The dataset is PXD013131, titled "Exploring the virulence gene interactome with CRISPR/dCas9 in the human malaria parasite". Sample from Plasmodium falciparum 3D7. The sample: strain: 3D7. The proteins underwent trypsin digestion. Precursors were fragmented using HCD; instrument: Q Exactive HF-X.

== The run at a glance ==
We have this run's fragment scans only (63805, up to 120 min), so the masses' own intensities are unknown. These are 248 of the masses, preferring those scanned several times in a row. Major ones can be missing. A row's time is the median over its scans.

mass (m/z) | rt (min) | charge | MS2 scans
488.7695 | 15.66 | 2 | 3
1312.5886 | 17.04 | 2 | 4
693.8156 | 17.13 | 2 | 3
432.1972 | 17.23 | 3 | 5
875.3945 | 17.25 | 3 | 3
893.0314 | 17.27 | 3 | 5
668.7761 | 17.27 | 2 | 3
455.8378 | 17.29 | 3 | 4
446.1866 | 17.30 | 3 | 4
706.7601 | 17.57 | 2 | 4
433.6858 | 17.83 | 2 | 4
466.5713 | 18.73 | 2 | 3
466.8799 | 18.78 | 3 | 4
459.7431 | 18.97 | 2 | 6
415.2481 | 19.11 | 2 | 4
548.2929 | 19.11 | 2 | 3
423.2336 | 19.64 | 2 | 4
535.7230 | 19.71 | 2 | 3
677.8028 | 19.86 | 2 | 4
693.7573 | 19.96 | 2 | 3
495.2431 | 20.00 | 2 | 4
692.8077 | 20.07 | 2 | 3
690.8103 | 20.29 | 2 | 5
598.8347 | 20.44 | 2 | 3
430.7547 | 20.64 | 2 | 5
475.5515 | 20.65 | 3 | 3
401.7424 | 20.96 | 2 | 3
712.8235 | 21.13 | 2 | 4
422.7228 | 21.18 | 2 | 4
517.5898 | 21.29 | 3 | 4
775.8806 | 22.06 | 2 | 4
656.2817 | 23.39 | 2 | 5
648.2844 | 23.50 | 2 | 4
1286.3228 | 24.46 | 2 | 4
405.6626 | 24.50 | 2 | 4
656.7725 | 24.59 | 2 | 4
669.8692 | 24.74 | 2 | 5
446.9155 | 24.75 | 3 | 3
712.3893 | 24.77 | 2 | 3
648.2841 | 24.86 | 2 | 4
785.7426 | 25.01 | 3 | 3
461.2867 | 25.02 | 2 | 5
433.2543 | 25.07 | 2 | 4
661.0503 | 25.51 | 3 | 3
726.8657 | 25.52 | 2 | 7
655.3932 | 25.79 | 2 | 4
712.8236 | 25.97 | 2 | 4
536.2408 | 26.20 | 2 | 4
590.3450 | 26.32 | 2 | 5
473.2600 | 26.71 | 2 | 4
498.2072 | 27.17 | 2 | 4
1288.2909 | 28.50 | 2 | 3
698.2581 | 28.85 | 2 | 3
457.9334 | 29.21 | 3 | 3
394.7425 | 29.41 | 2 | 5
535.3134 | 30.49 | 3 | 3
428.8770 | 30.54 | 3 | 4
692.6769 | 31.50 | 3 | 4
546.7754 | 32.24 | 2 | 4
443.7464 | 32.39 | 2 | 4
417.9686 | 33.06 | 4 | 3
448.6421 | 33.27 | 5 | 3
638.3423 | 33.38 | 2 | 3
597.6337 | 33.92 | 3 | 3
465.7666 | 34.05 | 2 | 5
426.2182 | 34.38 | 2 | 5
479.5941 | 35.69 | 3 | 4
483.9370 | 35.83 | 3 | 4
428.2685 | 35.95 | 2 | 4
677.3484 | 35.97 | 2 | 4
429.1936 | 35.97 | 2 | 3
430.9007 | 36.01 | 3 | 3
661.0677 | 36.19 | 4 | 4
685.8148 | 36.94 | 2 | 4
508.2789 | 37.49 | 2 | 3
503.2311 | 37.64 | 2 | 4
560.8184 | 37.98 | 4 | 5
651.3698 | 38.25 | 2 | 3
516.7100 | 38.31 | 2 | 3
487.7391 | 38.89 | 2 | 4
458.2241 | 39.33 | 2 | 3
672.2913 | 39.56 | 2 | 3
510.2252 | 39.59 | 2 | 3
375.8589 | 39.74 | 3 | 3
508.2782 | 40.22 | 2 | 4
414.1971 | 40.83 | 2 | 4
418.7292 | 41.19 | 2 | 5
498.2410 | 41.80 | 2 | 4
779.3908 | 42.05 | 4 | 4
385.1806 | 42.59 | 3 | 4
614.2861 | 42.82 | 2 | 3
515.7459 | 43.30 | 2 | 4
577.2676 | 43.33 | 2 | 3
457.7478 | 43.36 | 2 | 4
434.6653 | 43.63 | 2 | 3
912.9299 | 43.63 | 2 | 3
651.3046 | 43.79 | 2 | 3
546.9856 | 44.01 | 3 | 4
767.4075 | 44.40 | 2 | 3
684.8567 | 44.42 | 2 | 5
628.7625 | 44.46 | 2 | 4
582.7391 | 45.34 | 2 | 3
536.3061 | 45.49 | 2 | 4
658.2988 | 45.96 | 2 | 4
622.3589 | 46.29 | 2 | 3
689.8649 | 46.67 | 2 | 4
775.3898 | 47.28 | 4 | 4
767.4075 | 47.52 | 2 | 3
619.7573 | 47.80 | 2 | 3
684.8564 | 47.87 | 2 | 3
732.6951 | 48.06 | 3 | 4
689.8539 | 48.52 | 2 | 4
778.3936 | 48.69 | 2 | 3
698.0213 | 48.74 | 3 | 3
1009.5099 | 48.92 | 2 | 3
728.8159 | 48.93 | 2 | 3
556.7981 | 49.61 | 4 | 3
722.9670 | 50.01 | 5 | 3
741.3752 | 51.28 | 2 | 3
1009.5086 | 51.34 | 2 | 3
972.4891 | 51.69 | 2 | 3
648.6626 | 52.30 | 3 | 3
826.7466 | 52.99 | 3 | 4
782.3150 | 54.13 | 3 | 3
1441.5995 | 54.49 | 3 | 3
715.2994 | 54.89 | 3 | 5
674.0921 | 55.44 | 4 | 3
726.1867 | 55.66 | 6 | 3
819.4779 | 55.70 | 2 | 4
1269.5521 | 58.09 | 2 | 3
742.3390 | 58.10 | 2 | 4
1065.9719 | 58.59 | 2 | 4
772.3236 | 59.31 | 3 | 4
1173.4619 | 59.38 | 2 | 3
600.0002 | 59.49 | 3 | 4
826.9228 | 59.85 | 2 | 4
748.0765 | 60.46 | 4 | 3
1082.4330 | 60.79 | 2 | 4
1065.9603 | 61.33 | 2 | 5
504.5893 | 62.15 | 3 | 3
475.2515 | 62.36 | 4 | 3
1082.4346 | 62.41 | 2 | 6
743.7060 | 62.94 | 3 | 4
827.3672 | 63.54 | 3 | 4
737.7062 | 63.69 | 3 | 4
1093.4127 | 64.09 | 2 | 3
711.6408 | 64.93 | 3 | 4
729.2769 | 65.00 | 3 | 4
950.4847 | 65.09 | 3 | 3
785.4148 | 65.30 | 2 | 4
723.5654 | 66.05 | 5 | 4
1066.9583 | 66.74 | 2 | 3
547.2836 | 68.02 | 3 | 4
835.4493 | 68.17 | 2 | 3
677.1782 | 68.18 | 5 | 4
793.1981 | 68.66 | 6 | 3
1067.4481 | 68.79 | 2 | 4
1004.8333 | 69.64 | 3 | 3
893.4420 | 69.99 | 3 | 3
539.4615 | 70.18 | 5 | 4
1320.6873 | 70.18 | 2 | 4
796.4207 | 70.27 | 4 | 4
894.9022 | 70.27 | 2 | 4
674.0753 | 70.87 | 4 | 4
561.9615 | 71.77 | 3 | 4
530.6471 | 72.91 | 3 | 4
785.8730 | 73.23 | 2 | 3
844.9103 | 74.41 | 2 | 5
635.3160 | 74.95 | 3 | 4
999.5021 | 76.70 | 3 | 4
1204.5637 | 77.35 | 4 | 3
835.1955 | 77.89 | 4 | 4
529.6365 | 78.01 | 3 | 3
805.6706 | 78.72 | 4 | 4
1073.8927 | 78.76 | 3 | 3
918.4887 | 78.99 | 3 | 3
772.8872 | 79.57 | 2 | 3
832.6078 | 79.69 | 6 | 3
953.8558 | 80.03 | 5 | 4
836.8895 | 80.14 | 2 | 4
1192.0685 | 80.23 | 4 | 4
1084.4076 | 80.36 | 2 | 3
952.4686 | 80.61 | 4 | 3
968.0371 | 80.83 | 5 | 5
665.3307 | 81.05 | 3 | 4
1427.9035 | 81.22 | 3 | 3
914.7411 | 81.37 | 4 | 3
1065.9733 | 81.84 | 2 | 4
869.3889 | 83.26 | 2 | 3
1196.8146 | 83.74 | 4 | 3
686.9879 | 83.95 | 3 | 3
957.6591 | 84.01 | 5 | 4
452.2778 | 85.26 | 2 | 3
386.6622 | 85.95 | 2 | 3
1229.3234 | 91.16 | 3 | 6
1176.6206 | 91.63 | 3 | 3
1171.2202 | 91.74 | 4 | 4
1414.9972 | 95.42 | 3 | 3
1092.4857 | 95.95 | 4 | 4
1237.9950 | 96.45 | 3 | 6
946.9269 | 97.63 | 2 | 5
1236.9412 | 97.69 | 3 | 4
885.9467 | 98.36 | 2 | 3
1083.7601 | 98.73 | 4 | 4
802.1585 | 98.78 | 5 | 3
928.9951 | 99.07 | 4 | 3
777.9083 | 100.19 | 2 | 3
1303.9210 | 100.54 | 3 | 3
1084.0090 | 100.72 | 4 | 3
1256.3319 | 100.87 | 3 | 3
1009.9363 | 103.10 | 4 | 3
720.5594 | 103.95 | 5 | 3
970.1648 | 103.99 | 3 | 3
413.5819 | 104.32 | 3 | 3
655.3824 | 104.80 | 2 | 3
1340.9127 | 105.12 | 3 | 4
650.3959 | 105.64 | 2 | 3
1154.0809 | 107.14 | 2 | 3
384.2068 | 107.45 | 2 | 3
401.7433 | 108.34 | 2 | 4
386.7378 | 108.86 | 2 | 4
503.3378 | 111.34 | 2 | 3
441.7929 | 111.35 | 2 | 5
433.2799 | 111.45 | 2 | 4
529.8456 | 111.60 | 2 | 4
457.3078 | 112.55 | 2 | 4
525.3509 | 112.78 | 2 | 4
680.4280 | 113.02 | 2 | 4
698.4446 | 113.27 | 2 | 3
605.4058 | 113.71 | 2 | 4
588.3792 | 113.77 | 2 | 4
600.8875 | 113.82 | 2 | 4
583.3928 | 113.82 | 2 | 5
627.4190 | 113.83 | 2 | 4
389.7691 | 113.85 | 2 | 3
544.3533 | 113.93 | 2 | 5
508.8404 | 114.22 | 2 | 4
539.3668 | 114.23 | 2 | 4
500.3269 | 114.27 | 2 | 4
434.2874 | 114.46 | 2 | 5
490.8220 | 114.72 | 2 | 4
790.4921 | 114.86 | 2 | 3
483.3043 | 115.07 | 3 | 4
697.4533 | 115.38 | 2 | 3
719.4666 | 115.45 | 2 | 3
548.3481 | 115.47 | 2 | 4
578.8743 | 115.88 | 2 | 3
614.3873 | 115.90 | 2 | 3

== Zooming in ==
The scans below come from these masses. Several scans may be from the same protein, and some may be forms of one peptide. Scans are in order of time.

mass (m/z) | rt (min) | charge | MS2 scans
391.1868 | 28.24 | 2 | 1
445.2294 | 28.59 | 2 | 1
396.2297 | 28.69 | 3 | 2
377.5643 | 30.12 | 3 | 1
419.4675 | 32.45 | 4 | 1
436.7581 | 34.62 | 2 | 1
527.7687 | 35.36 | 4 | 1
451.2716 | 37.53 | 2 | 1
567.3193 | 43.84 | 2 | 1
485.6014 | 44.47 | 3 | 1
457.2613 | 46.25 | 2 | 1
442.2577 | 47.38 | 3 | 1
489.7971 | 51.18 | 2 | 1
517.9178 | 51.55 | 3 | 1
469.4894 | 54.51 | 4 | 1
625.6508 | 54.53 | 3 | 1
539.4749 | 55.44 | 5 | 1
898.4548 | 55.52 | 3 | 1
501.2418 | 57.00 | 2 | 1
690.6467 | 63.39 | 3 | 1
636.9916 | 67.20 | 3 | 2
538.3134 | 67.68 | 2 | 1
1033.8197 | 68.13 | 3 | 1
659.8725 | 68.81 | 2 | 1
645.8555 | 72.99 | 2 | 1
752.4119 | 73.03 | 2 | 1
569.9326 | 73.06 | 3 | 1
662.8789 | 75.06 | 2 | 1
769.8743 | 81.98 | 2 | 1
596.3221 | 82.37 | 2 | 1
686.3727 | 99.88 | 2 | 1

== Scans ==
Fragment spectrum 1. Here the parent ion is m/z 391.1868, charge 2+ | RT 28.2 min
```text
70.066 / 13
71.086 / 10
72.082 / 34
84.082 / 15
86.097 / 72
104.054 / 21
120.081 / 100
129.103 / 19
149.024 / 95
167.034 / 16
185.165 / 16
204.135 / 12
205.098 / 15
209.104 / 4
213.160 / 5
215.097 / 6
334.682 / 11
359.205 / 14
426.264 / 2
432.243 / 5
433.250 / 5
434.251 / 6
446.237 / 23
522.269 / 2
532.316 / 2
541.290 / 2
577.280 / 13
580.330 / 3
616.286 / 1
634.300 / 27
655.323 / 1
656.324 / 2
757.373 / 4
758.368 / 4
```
Peptide: FGMSPSR
Confidence: 98%
Source protein: Cell division cycle protein 48 homologue, putative (PF3D7_0619400, C6KT34)
Peak labels: y3+ +PSR = 359.205, y4+ +S = 446.237, y5+ +M = 577.280, y6+ +G = 634.300, b2+ +FG = 205.098, y6-H2O+ = 616.286, immonium P = 70.066, immonium M = 104.054, immonium F = 120.081

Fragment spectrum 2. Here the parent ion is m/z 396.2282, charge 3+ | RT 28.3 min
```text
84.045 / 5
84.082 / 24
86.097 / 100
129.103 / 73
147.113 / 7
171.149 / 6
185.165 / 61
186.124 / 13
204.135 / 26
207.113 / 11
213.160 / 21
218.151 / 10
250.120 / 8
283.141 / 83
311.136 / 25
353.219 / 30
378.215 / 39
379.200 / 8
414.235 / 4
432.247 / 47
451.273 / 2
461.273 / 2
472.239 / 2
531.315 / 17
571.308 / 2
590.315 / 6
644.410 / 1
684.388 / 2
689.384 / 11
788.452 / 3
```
Peptide: EGVIVVEKDAK
Confidence: 99%
Source protein: 40S ribosomal protein S10, putative (PF3D7_0719700, Q8IBQ5)
Peak labels: y1+ +K = 147.113, y2+ +A = 218.151, y4+ +KD = 461.273, y5+ +E = 590.315, y6+ +V = 689.384, y7+ +V = 788.452, y8++ +I = 451.273, y1-H2O+ = 129.103, internal VEKD = 472.239, immonium E-H2O = 84.045, immonium K-NH3 = 84.082, immonium L/I = 86.097

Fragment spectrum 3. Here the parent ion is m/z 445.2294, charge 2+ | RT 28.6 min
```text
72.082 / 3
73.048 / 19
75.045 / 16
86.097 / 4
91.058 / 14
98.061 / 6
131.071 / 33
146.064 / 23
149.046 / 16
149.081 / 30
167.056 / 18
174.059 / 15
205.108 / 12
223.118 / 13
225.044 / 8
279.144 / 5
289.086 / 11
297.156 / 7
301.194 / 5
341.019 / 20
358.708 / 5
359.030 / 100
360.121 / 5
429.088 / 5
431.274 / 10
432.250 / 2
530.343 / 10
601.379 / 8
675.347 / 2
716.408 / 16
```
Peptide: (ac)-MDAVQKR
Confidence: 90%
Source protein: 40S ribosomal protein S7 (PF3D7_1302800, Q8IET7)
Peak labels: y3+ +QKR = 431.274, y4+ +V = 530.343, y5+ +A = 601.379, y5++ = 301.194, y6+ +D = 716.408, y6++ = 358.708, b1+ +(ac)-M = 174.059, b2+ +D = 289.086, b3+ +A = 360.121, a1+ = 146.064, immonium V = 72.082

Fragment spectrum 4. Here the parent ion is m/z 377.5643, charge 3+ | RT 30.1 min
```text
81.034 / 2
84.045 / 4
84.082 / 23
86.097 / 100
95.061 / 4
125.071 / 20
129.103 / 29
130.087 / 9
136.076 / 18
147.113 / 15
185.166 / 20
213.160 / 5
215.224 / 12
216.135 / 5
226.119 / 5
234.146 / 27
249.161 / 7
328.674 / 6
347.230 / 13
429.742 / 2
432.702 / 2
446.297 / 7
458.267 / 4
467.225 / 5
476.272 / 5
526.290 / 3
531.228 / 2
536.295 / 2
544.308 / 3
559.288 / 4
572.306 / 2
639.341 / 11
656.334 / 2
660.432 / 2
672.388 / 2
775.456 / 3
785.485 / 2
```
Peptide: INKDTLVISK
Confidence: 99%
Source protein: Transmembrane emp24 domain-containing protein, putative (PF3D7_1333300, Q8IDZ5)
Peak labels: y1+ +K = 147.113, y2+ +S = 234.146, y3+ +I = 347.230, y4+ +V = 446.297, y6+ +TL = 660.432, y7+ +D = 775.456, b5+ = 572.306, y1-H2O+ = 129.103, y1-NH3+ = 130.087, y2-H2O+ = 216.135, a5+ = 544.308, internal LV-CO = 185.166, internal LV = 213.160, immonium K-NH3 = 84.082, immonium L/I = 86.097

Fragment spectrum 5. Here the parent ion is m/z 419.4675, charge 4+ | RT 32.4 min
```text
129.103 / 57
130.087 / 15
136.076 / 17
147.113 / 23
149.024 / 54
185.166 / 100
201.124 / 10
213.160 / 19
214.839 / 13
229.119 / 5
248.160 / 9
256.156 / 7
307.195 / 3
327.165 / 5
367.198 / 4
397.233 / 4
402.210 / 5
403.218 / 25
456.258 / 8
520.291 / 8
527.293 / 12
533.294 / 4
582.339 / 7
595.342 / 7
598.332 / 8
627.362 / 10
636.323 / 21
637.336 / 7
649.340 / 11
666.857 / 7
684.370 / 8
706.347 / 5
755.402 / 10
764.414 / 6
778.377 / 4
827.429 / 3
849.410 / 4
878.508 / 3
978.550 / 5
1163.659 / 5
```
Peptide: AAIRDAIDAEEMNKK
Confidence: 99%
Source protein: Cell division cycle protein 48 homologue, putative (PF3D7_0619400, C6KT34)
Peak labels: y1+ +K = 147.113, y4+ +MNK = 520.291, y5+ +E = 649.340, y6+ +E = 778.377, y7+ +A = 849.410, b5+ = 527.293, b6+ +A = 598.332, y1-H2O+ = 129.103, y1-NH3+ = 130.087

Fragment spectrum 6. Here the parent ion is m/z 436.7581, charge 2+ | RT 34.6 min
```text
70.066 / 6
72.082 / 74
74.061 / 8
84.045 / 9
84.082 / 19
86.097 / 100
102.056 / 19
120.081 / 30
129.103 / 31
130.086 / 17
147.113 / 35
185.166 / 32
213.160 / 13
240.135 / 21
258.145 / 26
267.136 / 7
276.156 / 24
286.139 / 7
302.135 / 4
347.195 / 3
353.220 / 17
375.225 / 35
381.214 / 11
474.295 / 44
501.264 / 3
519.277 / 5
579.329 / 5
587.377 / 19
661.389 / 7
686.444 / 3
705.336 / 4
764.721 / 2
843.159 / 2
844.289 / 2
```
Relative to scan 2, this peptide measures about 314.16 Da lighter. The peaks in common include that scan's y1+. Shifted by that mass: that scan's y5+ to 276.156 (y2+ here), y6+ to 375.225 (y3+ here), y7+ to 474.295 (y4+ here).
Peptide: EGVIVVEK
Confidence: 99%
Source protein: 40S ribosomal protein S10, putative (PF3D7_0719700, Q8IBQ5)
Peak labels: y1+ +K = 147.113, y2+ +E = 276.156, y3+ +V = 375.225, y4+ +V = 474.295, y5+ +I = 587.377, y6+ +V = 686.444, b3+ +EGV = 286.139, y1-H2O+ = 129.103, y1-NH3+ = 130.086, b4-H2O+ = 381.214, a1+ = 102.056, a3+ = 258.145, internal VI-CO = 185.166, internal VI = 213.160, immonium V = 72.082, immonium E-H2O = 84.045, immonium K-NH3 = 84.082, immonium L/I = 86.097

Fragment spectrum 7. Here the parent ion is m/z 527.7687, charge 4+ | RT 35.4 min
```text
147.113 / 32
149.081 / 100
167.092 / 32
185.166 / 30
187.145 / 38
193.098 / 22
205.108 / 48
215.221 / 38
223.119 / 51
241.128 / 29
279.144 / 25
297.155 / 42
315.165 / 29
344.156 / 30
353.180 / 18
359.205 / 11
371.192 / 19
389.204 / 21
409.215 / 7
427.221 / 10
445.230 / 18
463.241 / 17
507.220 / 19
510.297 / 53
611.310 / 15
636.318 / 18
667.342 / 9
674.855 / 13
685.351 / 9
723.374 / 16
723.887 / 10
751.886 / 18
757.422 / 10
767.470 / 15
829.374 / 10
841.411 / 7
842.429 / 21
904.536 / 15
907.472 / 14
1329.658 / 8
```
Peptide: NSAAYVGPSNNEHAISHVLK
Confidence: 90%
Source protein: Haloacid dehalogenase-like hydrolase (PF3D7_1033400, Q8IJ74)
Peak labels: y1+ +K = 147.113, y7+ = 767.470, y8+ +H = 904.536, y12++ = 674.855, y13++ +P = 723.374, y14++ +G = 751.886, y18+++ = 636.318, b4+ = 344.156, b5+ +Y = 507.220, b9-H2O+ = 829.374

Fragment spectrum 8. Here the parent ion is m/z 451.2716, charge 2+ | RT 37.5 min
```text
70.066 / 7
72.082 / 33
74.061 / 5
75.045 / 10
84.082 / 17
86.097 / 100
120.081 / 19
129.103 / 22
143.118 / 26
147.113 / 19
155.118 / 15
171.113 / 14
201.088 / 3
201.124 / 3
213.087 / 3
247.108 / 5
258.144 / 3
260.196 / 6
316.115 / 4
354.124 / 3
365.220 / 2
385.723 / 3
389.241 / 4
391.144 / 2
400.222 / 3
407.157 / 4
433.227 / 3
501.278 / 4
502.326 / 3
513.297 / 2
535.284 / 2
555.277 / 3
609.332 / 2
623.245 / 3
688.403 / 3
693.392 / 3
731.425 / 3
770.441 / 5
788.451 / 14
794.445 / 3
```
Peptide: IGTQLLEK
Confidence: 98%
Source protein: Intron-binding protein aquarius, putative (PF3D7_1352700, Q8IDH3)
Peak labels: y1+ +K = 147.113, y3+ +LE = 389.241, y4+ +L = 502.326, y6+ +TQ = 731.425, y7+ +G = 788.451, b2+ +IG = 171.113, b4+ +TQ = 400.222, b5+ +L = 513.297, y1-H2O+ = 129.103, y2-H2O+ = 258.144, y7-H2O+ = 770.441, y7-H2O++ = 385.723, a2+ = 143.118, immonium T = 74.061, immonium K-NH3 = 84.082, immonium L/I = 86.097

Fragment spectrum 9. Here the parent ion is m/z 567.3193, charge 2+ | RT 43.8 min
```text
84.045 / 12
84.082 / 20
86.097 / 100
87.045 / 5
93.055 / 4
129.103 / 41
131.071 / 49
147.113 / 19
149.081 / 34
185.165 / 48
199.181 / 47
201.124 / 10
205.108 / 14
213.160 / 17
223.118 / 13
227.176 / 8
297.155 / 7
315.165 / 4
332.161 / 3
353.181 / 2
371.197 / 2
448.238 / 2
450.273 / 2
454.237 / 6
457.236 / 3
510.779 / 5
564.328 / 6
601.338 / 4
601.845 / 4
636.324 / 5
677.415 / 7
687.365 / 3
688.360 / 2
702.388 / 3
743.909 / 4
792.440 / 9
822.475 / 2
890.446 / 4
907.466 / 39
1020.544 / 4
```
Peptide: LIDDINKFR
Confidence: 99%
Source protein: Plasmodium RESA N-terminal domain-containing protein (PF3D7_0424600, Q8IFM0)
Peak labels: y4+ = 564.328, y5+ +I = 677.415, y6+ +D = 792.440, y7+ +D = 907.466, y7++ = 454.237, y8+ +I = 1020.544, y8++ = 510.779, b2+ +LI = 227.176, y7-NH3+ = 890.446, a2+ = 199.181, immonium K-NH3 = 84.082, immonium L/I = 86.097

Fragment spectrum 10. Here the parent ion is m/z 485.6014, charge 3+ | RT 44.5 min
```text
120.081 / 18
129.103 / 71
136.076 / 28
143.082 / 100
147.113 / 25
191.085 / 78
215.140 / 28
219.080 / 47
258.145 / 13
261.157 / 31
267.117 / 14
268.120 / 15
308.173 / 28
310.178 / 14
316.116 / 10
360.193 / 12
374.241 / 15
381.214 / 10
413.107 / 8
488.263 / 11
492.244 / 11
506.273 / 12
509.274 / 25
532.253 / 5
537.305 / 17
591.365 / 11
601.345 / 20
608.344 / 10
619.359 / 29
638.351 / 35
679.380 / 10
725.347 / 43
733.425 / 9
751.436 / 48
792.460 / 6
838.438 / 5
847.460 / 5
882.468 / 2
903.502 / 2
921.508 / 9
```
Peptide: LEYKEIAVQAYK
Confidence: 99%
Source protein: Tudor staphylococcal nuclease (PF3D7_1136300, Q8II01)
Peak labels: y1+ +K = 147.113, y2+ +Y = 310.178, y3+ +A = 381.214, y4+ +Q = 509.274, y5+ +V = 608.344, y6+ +A = 679.380, y7+ +I = 792.460, y8+ +E = 921.508, b7+ = 847.460, y1-H2O+ = 129.103, y4-NH3+ = 492.244, y8-H2O+ = 903.502, a2+ = 215.140, immonium Y = 136.076
Likely also present: SMLTYINK (2+, m/z 485.26): b2+ = 219.080, y2+ = 261.157, y3+ = 374.241, y4+ = 537.305, y5+ = 638.351, y6+ = 751.436

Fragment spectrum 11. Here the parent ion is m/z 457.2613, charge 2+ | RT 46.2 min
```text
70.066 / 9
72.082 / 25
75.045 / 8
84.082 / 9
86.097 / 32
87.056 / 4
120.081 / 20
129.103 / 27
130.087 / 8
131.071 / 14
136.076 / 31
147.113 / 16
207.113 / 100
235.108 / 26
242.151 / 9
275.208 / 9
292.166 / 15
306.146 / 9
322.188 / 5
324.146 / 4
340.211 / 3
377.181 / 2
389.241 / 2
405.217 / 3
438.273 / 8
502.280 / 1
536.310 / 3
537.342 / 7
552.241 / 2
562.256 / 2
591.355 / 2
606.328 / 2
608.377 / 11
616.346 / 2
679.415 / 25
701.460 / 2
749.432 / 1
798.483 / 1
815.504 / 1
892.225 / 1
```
Peptide: SFAAVYKK
Confidence: 99%
Source protein: 40S ribosomal protein S7 (PF3D7_1302800, Q8IET7)
Peak labels: y1+ +K = 147.113, y2+ +K = 275.208, y3+ +Y = 438.273, y4+ +V = 537.342, y5+ +A = 608.377, y6+ +A = 679.415, y6++ = 340.211, b2+ +SF = 235.108, b3+ +A = 306.146, b4+ +A = 377.181, y1-H2O+ = 129.103, y1-NH3+ = 130.087, y5-NH3+ = 591.355, a2+ = 207.113, internal AAV = 242.151, internal YK = 292.166, internal AAVY = 405.217, immonium V = 72.082, immonium K-NH3 = 84.082, immonium F = 120.081, immonium Y = 136.076

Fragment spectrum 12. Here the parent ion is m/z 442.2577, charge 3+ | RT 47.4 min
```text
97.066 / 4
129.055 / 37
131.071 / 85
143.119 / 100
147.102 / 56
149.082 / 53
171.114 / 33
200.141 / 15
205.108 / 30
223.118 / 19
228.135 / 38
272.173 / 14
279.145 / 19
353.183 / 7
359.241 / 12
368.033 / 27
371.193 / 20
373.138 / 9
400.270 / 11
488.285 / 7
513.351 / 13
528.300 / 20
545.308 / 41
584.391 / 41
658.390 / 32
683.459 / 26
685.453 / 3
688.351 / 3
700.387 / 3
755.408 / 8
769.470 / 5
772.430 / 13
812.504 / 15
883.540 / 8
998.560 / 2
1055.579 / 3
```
Peptide: GIVGDAEVALKPR
Confidence: 99%
Source protein: Proliferating cell nuclear antigen 1 (PCNA1, P61074)
Peak labels: y2+ +PR = 272.173, y3+ +K = 400.270, y4+ +L = 513.351, y5+ +A = 584.391, y6+ +V = 683.459, y7+ +E = 812.504, y8+ +A = 883.540, y9+ +D = 998.560, y10+ +G = 1055.579, y10++ = 528.300, b2+ +GI = 171.114, a2+ = 143.119, internal AEVA = 371.193, internal GDAE = 373.138

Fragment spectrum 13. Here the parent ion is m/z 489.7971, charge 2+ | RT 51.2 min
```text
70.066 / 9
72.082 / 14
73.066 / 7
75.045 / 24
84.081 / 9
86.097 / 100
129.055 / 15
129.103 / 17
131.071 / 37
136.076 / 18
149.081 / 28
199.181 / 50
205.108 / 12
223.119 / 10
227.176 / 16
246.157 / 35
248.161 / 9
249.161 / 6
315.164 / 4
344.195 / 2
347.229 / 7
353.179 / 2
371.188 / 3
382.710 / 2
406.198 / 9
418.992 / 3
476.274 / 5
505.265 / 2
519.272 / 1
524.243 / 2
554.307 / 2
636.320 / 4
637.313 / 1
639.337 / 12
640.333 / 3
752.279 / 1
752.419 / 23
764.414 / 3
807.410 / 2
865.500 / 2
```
Peptide: LLYLSLEK
Confidence: 40%
Source protein: GPI transamidase component GPI16 (PF3D7_1031900, C6S3D9), if the peptide is right
Peak labels: y4+ = 476.274, y6+ +YL = 752.419, y7+ +L = 865.500, b2+ +LL = 227.176, y1-H2O+ = 129.103, a2+ = 199.181, immonium K-NH3 = 84.081, immonium L/I = 86.097, immonium Y = 136.076

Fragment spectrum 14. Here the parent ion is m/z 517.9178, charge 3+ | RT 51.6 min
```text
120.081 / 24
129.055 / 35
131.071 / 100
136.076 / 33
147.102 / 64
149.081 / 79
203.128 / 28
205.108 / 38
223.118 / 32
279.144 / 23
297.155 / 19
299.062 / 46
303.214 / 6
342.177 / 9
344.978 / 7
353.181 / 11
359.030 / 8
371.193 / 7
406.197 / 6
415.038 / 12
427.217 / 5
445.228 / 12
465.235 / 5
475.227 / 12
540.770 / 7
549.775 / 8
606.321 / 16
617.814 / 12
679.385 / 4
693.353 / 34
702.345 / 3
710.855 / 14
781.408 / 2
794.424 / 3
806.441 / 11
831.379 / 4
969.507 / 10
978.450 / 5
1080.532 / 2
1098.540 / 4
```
Peptide: MWIRDEFVNGER
Confidence: 90%
Source protein: Glycerol-3-phosphate dehydrogenase [NAD(+)] (PF3D7_1216200, Q8I5P5)
Peak labels: y4+ = 475.227, y10++ = 617.814, y11++ +W = 710.855, b5+ = 702.345, b6+ +E = 831.379, b7+ +F = 978.450, immonium F = 120.081
Likely also present: NNLIEYISSTDRK (3+, m/z 518.27): y2+ = 303.214, b3+ = 342.177, y5+ = 606.321, y6+ = 693.353, y7+ = 806.441, y8+ = 969.507, y9+ = 1098.540

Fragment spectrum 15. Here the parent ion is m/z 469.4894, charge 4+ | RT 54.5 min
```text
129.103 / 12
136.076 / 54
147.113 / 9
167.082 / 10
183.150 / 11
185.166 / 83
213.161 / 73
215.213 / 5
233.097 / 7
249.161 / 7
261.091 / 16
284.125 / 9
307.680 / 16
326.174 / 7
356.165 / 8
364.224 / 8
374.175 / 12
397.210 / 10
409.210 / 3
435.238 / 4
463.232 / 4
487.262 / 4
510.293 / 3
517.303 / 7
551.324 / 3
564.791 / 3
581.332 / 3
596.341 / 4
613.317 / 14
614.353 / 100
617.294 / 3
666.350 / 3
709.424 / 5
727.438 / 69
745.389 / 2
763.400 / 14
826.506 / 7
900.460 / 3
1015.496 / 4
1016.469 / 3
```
Peptide: EMILYPIDHPDKFEK
Confidence: 99%
Source protein: Cell division cycle protein 48 homologue, putative (PF3D7_0619400, C6KT34)
Peak labels: y1+ +K = 147.113, y4+ +KFE = 551.324, y5+ +D = 666.350, y6+ +P = 763.400, y7+ +H = 900.460, y8+ +D = 1015.496, y9++ +I = 564.791, y10++ +P = 613.317, y10+++ = 409.210, b2+ +EM = 261.091, b3+ +I = 374.175, b4+ +L = 487.262, y1-H2O+ = 129.103, y6-H2O+ = 745.389, b3-H2O+ = 356.165, a2+ = 233.097, internal PID = 326.174, internal PIDH = 463.232, internal PDKFE = 617.294, immonium Y = 136.076
Likely also present: LVLPGELAK (2+, m/z 470.30): b2+ = 213.161, y5+ = 517.303, y6+ = 614.353, y7+ = 727.438, y8+ = 826.506

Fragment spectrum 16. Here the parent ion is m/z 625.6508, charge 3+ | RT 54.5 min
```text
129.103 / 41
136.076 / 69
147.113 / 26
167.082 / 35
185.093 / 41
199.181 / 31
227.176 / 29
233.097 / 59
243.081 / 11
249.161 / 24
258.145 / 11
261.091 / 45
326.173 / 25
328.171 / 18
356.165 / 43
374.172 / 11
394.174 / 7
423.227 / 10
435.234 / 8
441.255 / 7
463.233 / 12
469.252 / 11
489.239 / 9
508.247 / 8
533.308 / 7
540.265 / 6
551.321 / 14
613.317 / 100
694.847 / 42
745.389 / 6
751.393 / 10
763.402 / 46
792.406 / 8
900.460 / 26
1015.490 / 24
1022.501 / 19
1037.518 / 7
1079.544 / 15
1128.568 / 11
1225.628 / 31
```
Same neutral mass as scan 15, at another charge and at about the same time. Recurring here: that scan's b2+, b3+, y1+, y4+, y6+, y7+, y8+ and y10++.
Peptide: EMILYPIDHPDKFEK
Confidence: 99%
Source protein: Cell division cycle protein 48 homologue, putative (PF3D7_0619400, C6KT34)
Peak labels: y1+ +K = 147.113, y3+ +FE = 423.227, y4+ +K = 551.321, y6+ +PD = 763.402, y7+ +H = 900.460, y8+ +D = 1015.490, y8++ = 508.247, y9+ +I = 1128.568, y10+ +P = 1225.628, y10++ = 613.317, y11++ +Y = 694.847, y12++ +L = 751.393, b2+ +EM = 261.091, b3+ +I = 374.172, y1-H2O+ = 129.103, y2-H2O+ = 258.145, y4-H2O+ = 533.308, y6-H2O+ = 745.389, b2-H2O+ = 243.081, b3-H2O+ = 356.165, b4-H2O+ = 469.252, a2+ = 233.097, internal IL-CO = 199.181, internal IL = 227.176, internal PID = 326.173, internal PIDH = 463.233, internal YPID = 489.239, immonium Y = 136.076

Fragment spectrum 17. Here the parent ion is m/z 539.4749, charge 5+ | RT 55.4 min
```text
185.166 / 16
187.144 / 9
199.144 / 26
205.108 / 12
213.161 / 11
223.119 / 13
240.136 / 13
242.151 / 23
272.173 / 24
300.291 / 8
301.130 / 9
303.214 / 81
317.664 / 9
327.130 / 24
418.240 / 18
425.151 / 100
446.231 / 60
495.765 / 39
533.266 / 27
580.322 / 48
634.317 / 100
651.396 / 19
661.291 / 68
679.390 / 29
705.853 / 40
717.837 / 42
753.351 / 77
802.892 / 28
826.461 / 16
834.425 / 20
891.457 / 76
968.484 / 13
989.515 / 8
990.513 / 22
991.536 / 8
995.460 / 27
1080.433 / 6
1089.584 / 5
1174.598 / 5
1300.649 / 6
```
Peptide: LQYHMANHPNDIAVVVGSITDDKR
Confidence: 99%
Source protein: 60S ribosomal protein L18-2, putative (PF3D7_1341300, C0H5G3)
Peak labels: y2+ +KR = 303.214, y3+ +D = 418.240, y4+ +D = 533.266, y5+ +T = 634.317, y5++ = 317.664, y7+ +SI = 834.425, y8+ +G = 891.457, y8++ = 446.231, y9+ +V = 990.513, y9++ = 495.765, y10+ +V = 1089.584, b2+ +LQ = 242.151, b8+ = 995.460, b11++ +PND = 661.291, b12++ +I = 717.837, b13++ +A = 753.351, b14++ +V = 802.892, internal VV = 199.144, internal YH = 301.130, internal PND = 327.130

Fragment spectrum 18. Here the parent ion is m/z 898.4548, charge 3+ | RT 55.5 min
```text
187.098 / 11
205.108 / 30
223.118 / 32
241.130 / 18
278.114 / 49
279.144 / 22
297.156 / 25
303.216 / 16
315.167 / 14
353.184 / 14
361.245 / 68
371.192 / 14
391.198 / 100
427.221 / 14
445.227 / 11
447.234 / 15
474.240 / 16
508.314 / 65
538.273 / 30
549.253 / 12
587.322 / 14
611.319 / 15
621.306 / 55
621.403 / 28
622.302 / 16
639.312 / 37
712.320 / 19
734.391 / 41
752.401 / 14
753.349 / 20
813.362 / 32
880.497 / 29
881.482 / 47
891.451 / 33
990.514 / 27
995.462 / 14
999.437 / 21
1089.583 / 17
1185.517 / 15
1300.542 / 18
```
Same neutral mass as scan 17, at another charge and at about the same time. The peaks in common include scan 17's b8+, b13++, y2+, y8+, y9+ and y10+.
Peptide: LQYHMANHPNDIAVVVGSITDDKR
Confidence: 90%
Source protein: 60S ribosomal protein L18-2, putative (PF3D7_1341300, C0H5G3)
Peak labels: y2+ +KR = 303.216, y8+ = 891.451, y9+ +V = 990.514, y10+ +V = 1089.583, b8+ = 995.462, b13++ = 753.349

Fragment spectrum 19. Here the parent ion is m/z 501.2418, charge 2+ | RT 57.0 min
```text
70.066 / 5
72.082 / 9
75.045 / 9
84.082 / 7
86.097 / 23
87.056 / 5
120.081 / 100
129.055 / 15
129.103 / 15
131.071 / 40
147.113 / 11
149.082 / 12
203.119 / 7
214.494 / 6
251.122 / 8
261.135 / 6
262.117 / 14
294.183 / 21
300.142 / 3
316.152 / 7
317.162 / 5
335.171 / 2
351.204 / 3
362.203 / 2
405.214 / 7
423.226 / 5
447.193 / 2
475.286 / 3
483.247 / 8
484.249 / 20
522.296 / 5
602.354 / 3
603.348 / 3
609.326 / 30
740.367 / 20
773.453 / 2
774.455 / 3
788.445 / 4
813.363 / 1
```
Peptide: GGFMSVEFK
Confidence: 99%
Source protein: Cell division cycle protein 48 homologue, putative (PF3D7_0619400, C6KT34)
Peak labels: y1+ +K = 147.113, y2+ +F = 294.183, y3+ +E = 423.226, y4+ +V = 522.296, y5+ +S = 609.326, y6+ +M = 740.367, b3+ +GGF = 262.117, y1-H2O+ = 129.103, y3-H2O+ = 405.214, a2+ = 87.056, internal SVE = 316.152, internal MSVE = 447.193, immonium V = 72.082, immonium K-NH3 = 84.082, immonium F = 120.081

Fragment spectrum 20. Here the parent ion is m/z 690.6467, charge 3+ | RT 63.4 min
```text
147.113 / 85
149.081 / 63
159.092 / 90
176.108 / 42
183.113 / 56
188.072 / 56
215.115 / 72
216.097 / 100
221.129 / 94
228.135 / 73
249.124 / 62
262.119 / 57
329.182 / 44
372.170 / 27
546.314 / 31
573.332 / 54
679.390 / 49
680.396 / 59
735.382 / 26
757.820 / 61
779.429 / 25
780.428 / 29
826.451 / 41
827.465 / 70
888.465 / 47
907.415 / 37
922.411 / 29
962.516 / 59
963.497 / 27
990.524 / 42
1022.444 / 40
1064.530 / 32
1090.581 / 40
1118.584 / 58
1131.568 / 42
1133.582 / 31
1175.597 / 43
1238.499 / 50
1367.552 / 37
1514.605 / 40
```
Peptide: INTNIFETDDMDDRGWK
Confidence: 99%
Source protein: Transmembrane 9 superfamily member (PF3D7_1021400, A0A143ZZU2)
Peak labels: y1+ +K = 147.113, y4+ +RGW = 546.314, y7+ +MDD = 907.415, y8+ +D = 1022.444, y10+ +TD = 1238.499, y11+ +E = 1367.552, y12+ +F = 1514.605, y12++ = 757.820, b2+ +IN = 228.135, b3+ +T = 329.182, immonium W = 159.092

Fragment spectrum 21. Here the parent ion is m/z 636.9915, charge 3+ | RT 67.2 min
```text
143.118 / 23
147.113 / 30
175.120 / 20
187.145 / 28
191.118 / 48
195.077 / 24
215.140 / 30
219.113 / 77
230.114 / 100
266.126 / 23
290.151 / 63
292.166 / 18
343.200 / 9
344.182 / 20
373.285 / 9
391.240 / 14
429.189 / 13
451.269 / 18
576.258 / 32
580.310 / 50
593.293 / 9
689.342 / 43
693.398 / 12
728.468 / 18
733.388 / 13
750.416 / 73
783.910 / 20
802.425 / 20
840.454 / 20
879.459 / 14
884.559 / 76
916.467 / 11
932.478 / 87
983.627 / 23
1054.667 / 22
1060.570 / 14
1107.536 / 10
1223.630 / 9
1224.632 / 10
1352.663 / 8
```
Peptide: HQYFILNNEGIEYLR
Confidence: 99%
Source protein: 40S ribosomal protein S10, putative (PF3D7_0719700, Q8IBQ5)
Peak labels: y1+ +R = 175.120, y3+ +YL = 451.269, y4+ +E = 580.310, y5+ +I = 693.398, y6+ +G = 750.416, y7+ +E = 879.459, y9+ +NN = 1107.536, b2+ +HQ = 266.126, b3+ +Y = 429.189, b4+ +F = 576.258, b5+ +I = 689.342, b6+ +L = 802.425, b7+ +N = 916.467, y6-NH3+ = 733.388

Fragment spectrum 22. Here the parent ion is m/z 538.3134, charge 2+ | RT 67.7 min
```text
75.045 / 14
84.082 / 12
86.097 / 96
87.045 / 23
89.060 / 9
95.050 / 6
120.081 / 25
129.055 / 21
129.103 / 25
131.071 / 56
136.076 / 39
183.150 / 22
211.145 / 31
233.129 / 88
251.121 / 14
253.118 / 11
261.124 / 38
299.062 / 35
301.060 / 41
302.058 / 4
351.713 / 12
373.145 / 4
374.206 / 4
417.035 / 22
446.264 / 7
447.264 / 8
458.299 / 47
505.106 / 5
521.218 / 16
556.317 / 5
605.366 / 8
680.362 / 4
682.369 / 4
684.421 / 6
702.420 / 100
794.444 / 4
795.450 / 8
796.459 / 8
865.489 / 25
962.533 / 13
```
Peptide: IPYPFPTLK
Confidence: 99%
Source protein: Bifunctional dihydrofolate reductase-thymidylate synthase (PF3D7_0417200, Q8I1R6)
Peak labels: y4+ = 458.299, y5+ +F = 605.366, y6+ +P = 702.420, y6++ = 351.713, y7+ +Y = 865.489, y8+ +P = 962.533, b2+ +IP = 211.145, b3+ +Y = 374.206, y1-H2O+ = 129.103, a2+ = 183.150, internal PY-CO = 233.129, internal PY = 261.124, internal PFPTL = 556.317, immonium K-NH3 = 84.082, immonium L/I = 86.097, immonium F = 120.081, immonium Y = 136.076

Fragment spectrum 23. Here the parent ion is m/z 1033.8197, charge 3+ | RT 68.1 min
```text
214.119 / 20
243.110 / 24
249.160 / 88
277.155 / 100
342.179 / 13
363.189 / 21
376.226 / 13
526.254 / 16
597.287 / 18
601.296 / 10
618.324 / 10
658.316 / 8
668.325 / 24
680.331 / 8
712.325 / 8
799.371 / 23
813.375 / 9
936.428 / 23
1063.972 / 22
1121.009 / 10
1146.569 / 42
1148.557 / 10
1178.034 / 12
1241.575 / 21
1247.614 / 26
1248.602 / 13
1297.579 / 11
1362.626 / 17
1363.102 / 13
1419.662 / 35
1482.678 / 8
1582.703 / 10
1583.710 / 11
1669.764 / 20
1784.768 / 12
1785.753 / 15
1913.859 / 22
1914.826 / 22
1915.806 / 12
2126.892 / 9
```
Peptide: YLVNQGANINVEDSYGDTPLHMAAYSEK
Confidence: 99%
Source protein: Acyl-CoA-binding protein, putative (PF3D7_1119000, Q8IIH7)
Peak labels: y3+ +SEK = 363.189, y4+ +Y = 526.254, y5+ +A = 597.287, y6+ +A = 668.325, y7+ +M = 799.371, y8+ +H = 936.428, y10+ +PL = 1146.569, y11+ +T = 1247.614, y12+ +D = 1362.626, y13+ +G = 1419.662, y14+ +Y = 1582.703, y15+ +S = 1669.764, y16+ +D = 1784.768, y17+ +E = 1913.859, y19++ +NV = 1063.972, y23++ = 1241.575, b2+ +YL = 277.155, b3+ +V = 376.226, b5+ +NQ = 618.324, b5-NH3+ = 601.296, b6-NH3+ = 658.316, a2+ = 249.160, internal VN = 214.119, internal NQ = 243.110, internal VNQ = 342.179, y14+ 13C = 1583.710

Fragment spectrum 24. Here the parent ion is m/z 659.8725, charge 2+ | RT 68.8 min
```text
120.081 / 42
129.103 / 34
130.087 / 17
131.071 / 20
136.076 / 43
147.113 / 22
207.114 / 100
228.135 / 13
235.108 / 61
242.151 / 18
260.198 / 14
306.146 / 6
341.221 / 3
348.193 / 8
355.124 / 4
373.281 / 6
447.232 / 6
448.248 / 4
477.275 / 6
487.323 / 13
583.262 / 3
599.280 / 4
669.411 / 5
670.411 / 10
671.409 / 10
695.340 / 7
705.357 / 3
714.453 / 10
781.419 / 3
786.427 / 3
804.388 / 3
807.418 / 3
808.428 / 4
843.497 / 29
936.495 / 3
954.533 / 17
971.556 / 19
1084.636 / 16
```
Peptide: SFLQENINILK
Confidence: 99%
Source protein: Phosphoglycerate mutase, putative (PF3D7_0310300, C0H469)
Peak labels: y1+ +K = 147.113, y2+ +L = 260.198, y3+ +I = 373.281, y4+ +N = 487.323, y6+ +NI = 714.453, y7+ +E = 843.497, y8+ +Q = 971.556, y9+ +L = 1084.636, b2+ +SF = 235.108, b3+ +L = 348.193, y1-H2O+ = 129.103, y1-NH3+ = 130.087, y8-NH3+ = 954.533, y8-H2O++ = 477.275, a2+ = 207.114, internal NI = 228.135, internal LQ = 242.151, internal INI = 341.221, immonium F = 120.081

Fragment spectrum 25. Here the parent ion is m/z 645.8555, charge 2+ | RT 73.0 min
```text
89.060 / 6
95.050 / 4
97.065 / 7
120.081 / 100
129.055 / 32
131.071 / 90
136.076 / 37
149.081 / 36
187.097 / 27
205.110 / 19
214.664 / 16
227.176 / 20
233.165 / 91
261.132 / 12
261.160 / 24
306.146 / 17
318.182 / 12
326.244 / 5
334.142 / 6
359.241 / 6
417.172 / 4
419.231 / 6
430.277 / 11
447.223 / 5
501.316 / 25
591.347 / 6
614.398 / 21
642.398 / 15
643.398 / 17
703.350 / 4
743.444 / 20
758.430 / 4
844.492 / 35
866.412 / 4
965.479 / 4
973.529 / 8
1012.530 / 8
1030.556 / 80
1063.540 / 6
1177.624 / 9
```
Peptide: LFGETELAAALR
Confidence: 99%
Source protein: Mitochondrial import inner membrane translocase subunit TIM44, putative (PF3D7_1125400, Q8IIA9)
Peak labels: y3+ +ALR = 359.241, y4+ +A = 430.277, y5+ +A = 501.316, y6+ +L = 614.398, y7+ +E = 743.444, y8+ +T = 844.492, y9+ +E = 973.529, y10+ +G = 1030.556, y11+ +F = 1177.624, b2+ +LF = 261.160, b3+ +G = 318.182, b4+ +E = 447.223, a2+ = 233.165, a4+ = 419.231, internal FGE = 334.142, immonium F = 120.081

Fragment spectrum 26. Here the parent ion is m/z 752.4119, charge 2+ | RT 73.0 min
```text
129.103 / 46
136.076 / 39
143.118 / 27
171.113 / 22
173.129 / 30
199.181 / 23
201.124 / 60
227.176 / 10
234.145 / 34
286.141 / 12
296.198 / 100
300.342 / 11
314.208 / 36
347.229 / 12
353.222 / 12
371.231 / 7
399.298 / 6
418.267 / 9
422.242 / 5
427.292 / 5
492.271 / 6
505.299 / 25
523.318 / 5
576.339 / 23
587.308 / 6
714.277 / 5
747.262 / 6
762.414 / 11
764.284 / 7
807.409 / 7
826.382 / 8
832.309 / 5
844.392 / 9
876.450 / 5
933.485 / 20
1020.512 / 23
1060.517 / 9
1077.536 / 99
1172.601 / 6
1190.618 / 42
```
Peptide: ISILGSGNWASAISK
Confidence: 99%
Source protein: Glycerol-3-phosphate dehydrogenase [NAD(+)] (PF3D7_1216200, Q8I5P5)
Peak labels: y2+ +SK = 234.145, y3+ +I = 347.229, y4+ +A = 418.267, y5+ +S = 505.299, y6+ +A = 576.339, y7+ +W = 762.414, y8+ +N = 876.450, y9+ +G = 933.485, y10+ +S = 1020.512, y11+ +G = 1077.536, y12+ +L = 1190.618, b2+ +IS = 201.124, b3+ +I = 314.208, b4+ +L = 427.292, y1-H2O+ = 129.103, y11-NH3+ = 1060.517, y12-H2O+ = 1172.601, b3-H2O+ = 296.198, a2+ = 173.129, a4+ = 399.298, internal LG-CO = 143.118, internal LG = 171.113, internal IL-CO = 199.181, internal IL = 227.176, internal SILG = 371.231

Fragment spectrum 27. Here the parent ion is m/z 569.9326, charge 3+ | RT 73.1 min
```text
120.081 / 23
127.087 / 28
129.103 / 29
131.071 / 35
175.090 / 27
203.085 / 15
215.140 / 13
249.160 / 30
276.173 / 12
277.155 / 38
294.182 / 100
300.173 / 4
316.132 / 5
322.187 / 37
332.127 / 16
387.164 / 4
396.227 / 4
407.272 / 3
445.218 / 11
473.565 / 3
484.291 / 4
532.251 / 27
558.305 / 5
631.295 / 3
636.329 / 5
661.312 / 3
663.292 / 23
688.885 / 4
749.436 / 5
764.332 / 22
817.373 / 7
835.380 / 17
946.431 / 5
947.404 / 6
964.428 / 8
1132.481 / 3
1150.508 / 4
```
Peptide: AMEIIWEATMNNER
Confidence: 99%
Source protein: Plasmodium RESA N-terminal domain-containing protein (PF3D7_0424600, Q8IFM0)
Peak labels: y4+ = 532.251, y5+ +M = 663.292, y6+ +T = 764.332, y7+ +A = 835.380, y8+ +E = 964.428, y9+ +W = 1150.508, b2+ +AM = 203.085, b3+ +E = 332.127, b4+ +I = 445.218, b5+ +I = 558.305, y7-H2O+ = 817.373, y8-NH3+ = 947.404, y9-H2O+ = 1132.481, a2+ = 175.090

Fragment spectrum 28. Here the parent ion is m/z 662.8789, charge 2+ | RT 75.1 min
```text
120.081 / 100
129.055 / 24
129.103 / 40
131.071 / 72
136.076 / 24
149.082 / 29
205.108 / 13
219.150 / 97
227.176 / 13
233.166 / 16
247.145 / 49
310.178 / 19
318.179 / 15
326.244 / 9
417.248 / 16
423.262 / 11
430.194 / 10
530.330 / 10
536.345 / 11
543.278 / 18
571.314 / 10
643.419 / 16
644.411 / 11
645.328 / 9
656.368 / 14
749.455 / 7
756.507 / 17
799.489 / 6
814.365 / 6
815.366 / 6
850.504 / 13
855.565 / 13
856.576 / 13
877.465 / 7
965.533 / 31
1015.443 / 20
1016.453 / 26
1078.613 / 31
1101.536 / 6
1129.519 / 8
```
Peptide: VFLDTNVLIYK
Confidence: 99%
Source protein: Mitochondrial import inner membrane translocase subunit TIM44, putative (PF3D7_1125400, Q8IIA9)
Peak labels: y2+ +YK = 310.178, y3+ +I = 423.262, y4+ +L = 536.345, y6+ +NV = 749.455, y7+ +T = 850.504, y8+ +D = 965.533, y9+ +L = 1078.613, b2+ +VF = 247.145, y1-H2O+ = 129.103, y7-NH3++ = 417.248, a2+ = 219.150, internal LI = 227.176, internal VLI = 326.244, internal DTNV = 430.194, immonium F = 120.081, immonium Y = 136.076

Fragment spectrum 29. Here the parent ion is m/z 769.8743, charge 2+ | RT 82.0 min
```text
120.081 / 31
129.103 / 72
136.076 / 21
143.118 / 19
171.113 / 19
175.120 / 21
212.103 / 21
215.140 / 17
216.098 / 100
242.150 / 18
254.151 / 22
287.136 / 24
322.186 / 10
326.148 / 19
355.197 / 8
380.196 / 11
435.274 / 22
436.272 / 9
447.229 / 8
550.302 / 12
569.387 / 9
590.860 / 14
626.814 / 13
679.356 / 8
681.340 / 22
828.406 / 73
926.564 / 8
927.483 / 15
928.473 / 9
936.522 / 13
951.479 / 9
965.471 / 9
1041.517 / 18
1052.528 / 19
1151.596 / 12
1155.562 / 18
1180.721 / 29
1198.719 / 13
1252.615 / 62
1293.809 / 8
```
Peptide: TNAPNNVFMDIFR
Confidence: 99%
Source protein: tRNA (guanine(26)-N(2))-dimethyltransferase (PF3D7_1319300, Q8IEC3)
Peak labels: y1+ +R = 175.120, y2+ +F = 322.186, y3+ +I = 435.274, y4+ +D = 550.302, y5+ +M = 681.340, y6+ +F = 828.406, y7+ +V = 927.483, y8+ +N = 1041.517, y9+ +N = 1155.562, y10+ +P = 1252.615, y10++ = 626.814, b2+ +TN = 216.098, b3+ +A = 287.136, internal PN = 212.103, internal PNN = 326.148, immonium F = 120.081

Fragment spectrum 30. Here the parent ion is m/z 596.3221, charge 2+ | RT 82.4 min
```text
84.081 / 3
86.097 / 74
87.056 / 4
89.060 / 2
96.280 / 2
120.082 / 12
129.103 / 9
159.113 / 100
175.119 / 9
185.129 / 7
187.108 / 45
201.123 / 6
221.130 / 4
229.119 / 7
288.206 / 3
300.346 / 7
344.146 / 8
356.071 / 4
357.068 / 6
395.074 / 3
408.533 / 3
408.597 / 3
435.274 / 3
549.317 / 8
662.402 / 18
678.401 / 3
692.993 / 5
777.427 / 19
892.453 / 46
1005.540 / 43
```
Peptide: SVIDDLNFLR
Confidence: 99%
Source protein: Phosphoglycerate mutase, putative (PF3D7_0310300, C0H469)
Peak labels: y1+ +R = 175.119, y2+ +L = 288.206, y3+ +F = 435.274, y4+ +N = 549.317, y5+ +L = 662.402, y6+ +D = 777.427, y7+ +D = 892.453, y8+ +I = 1005.540, b2+ +SV = 187.108, a2+ = 159.113, internal ID-CO = 201.123, internal ID = 229.119, internal IDD = 344.146, immonium L/I = 86.097, immonium N = 87.056, immonium F = 120.082

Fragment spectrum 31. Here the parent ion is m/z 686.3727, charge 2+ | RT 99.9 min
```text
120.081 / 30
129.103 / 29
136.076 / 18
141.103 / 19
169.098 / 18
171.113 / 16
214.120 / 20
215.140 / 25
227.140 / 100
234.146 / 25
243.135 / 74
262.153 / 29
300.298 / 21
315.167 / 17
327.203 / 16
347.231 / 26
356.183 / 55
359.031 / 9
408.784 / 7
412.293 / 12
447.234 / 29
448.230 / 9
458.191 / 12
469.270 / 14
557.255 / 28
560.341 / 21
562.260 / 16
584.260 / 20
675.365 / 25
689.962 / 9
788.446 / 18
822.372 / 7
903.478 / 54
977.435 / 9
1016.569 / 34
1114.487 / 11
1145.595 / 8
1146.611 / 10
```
Peptide: (ac)-ALEIDIDNVISK
Confidence: 99%
Source protein: Serine/threonine-protein phosphatase (PF3D7_1414400, Q8ILV1)
Peak labels: y2+ +SK = 234.146, y3+ +I = 347.231, y5+ +NV = 560.341, y6+ +D = 675.365, y7+ +I = 788.446, y8+ +D = 903.478, y9+ +I = 1016.569, y10+ +E = 1145.595, b2+ +(ac)-AL = 227.140, b3+ +E = 356.183, b4+ +I = 469.270, y1-H2O+ = 129.103, internal NV = 214.120, internal LE-CO = 215.140, internal LE = 243.135, internal NVI = 327.203, internal DIDN = 458.191

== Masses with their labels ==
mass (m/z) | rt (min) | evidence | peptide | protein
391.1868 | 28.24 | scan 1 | FGMSPSR | Cell division cycle protein 48 homologue, putative (C6KT34)
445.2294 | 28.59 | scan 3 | (ac)-MDAVQKR | 40S ribosomal protein S7 (Q8IET7)
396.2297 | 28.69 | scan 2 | EGVIVVEKDAK | 40S ribosomal protein S10, putative (Q8IBQ5)
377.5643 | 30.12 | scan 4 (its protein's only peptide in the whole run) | INKDTLVISK | Transmembrane emp24 domain-containing protein, putative (Q8IDZ5) (rests on one peptide)
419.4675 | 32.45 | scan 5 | AAIRDAIDAEEMNKK | Cell division cycle protein 48 homologue, putative (C6KT34)
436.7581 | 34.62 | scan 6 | EGVIVVEK | 40S ribosomal protein S10, putative (Q8IBQ5)
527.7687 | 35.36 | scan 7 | NSAAYVGPSNNEHAISHVLK | Haloacid dehalogenase-like hydrolase (Q8IJ74)
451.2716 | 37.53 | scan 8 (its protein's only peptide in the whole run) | IGTQLLEK | Intron-binding protein aquarius, putative (Q8IDH3) (rests on one peptide)
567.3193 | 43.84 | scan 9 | LIDDINKFR | Plasmodium RESA N-terminal domain-containing protein (Q8IFM0)
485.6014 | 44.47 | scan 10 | LEYKEIAVQAYK | Tudor staphylococcal nuclease (Q8II01)
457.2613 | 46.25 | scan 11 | SFAAVYKK | 40S ribosomal protein S7 (Q8IET7)
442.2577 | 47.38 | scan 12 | GIVGDAEVALKPR | PCNA1
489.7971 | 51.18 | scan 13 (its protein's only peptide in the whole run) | LLYLSLEK (only a guess) | GPI transamidase component GPI16 (C6S3D9), if the peptide is right (rests on one peptide)
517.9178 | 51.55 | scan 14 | MWIRDEFVNGER | Glycerol-3-phosphate dehydrogenase [NAD(+)] (Q8I5P5)
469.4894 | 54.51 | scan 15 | EMILYPIDHPDKFEK | Cell division cycle protein 48 homologue, putative (C6KT34)
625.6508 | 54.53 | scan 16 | EMILYPIDHPDKFEK | Cell division cycle protein 48 homologue, putative (C6KT34)
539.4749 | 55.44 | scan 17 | LQYHMANHPNDIAVVVGSITDDKR | 60S ribosomal protein L18-2, putative (C0H5G3)
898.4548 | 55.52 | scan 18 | LQYHMANHPNDIAVVVGSITDDKR | 60S ribosomal protein L18-2, putative (C0H5G3)
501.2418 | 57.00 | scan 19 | GGFMSVEFK | Cell division cycle protein 48 homologue, putative (C6KT34)
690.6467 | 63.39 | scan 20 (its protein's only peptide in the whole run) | INTNIFETDDMDDRGWK | Transmembrane 9 superfamily member (A0A143ZZU2) (rests on one peptide)
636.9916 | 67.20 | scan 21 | HQYFILNNEGIEYLR | 40S ribosomal protein S10, putative (Q8IBQ5)
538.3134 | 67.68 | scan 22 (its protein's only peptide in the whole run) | IPYPFPTLK | Bifunctional dihydrofolate reductase-thymidylate synthase (Q8I1R6) (rests on one peptide)
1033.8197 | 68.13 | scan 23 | YLVNQGANINVEDSYGDTPLHMAAYSEK | Acyl-CoA-binding protein, putative (Q8IIH7)
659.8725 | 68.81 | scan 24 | SFLQENINILK | Phosphoglycerate mutase, putative (C0H469)
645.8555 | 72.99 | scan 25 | LFGETELAAALR | Mitochondrial import inner membrane translocase subunit TIM44, putative (Q8IIA9)
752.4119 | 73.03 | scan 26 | ISILGSGNWASAISK | Glycerol-3-phosphate dehydrogenase [NAD(+)] (Q8I5P5)
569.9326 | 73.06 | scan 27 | AMEIIWEATMNNER | Plasmodium RESA N-terminal domain-containing protein (Q8IFM0)
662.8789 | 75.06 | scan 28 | VFLDTNVLIYK | Mitochondrial import inner membrane translocase subunit TIM44, putative (Q8IIA9)
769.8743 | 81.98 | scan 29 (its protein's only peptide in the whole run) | TNAPNNVFMDIFR | tRNA (guanine(26)-N(2))-dimethyltransferase (Q8IEC3) (rests on one peptide)
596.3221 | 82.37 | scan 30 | SVIDDLNFLR | Phosphoglycerate mutase, putative (C0H469)
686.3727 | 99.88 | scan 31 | (ac)-ALEIDIDNVISK | Serine/threonine-protein phosphatase (Q8ILV1)

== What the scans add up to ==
- Scans 1, 5, 15, 16 and 19: 4 peptides of Cell division cycle protein 48 homologue, putative (PF3D7_0619400, C6KT34). These scans cover residues 160-168, 494-515 and 700-714 of its 828 residues.
- Scans 2, 6 and 21: 3 peptides of 40S ribosomal protein S10, putative (PF3D7_0719700, Q8IBQ5). These scans cover residues 29-39 and 74-88 of its 137 residues.
- Scans 3 and 11: 2 peptides of 40S ribosomal protein S7 (PF3D7_1302800, Q8IET7). These scans cover residues 1-7 and 171-178 of its 194 residues.
- Scans 9 and 27: 2 peptides of Plasmodium RESA N-terminal domain-containing protein (PF3D7_0424600, Q8IFM0). These scans cover residues 143-151 and 194-207 of its 309 residues.
- Scans 14 and 26: 2 peptides of Glycerol-3-phosphate dehydrogenase [NAD(+)] (PF3D7_1216200, Q8I5P5). These scans cover residues 16-30 and 48-59 of its 367 residues.
- Scans 24 and 30: 2 peptides of Phosphoglycerate mutase, putative (PF3D7_0310300, C0H469). These scans cover residues 1006-1016 and 1136-1145 of its 1165 residues.
- Scans 25 and 28: 2 peptides of Mitochondrial import inner membrane translocase subunit TIM44, putative (PF3D7_1125400, Q8IIA9). These scans cover residues 305-316 and 378-388 of its 470 residues.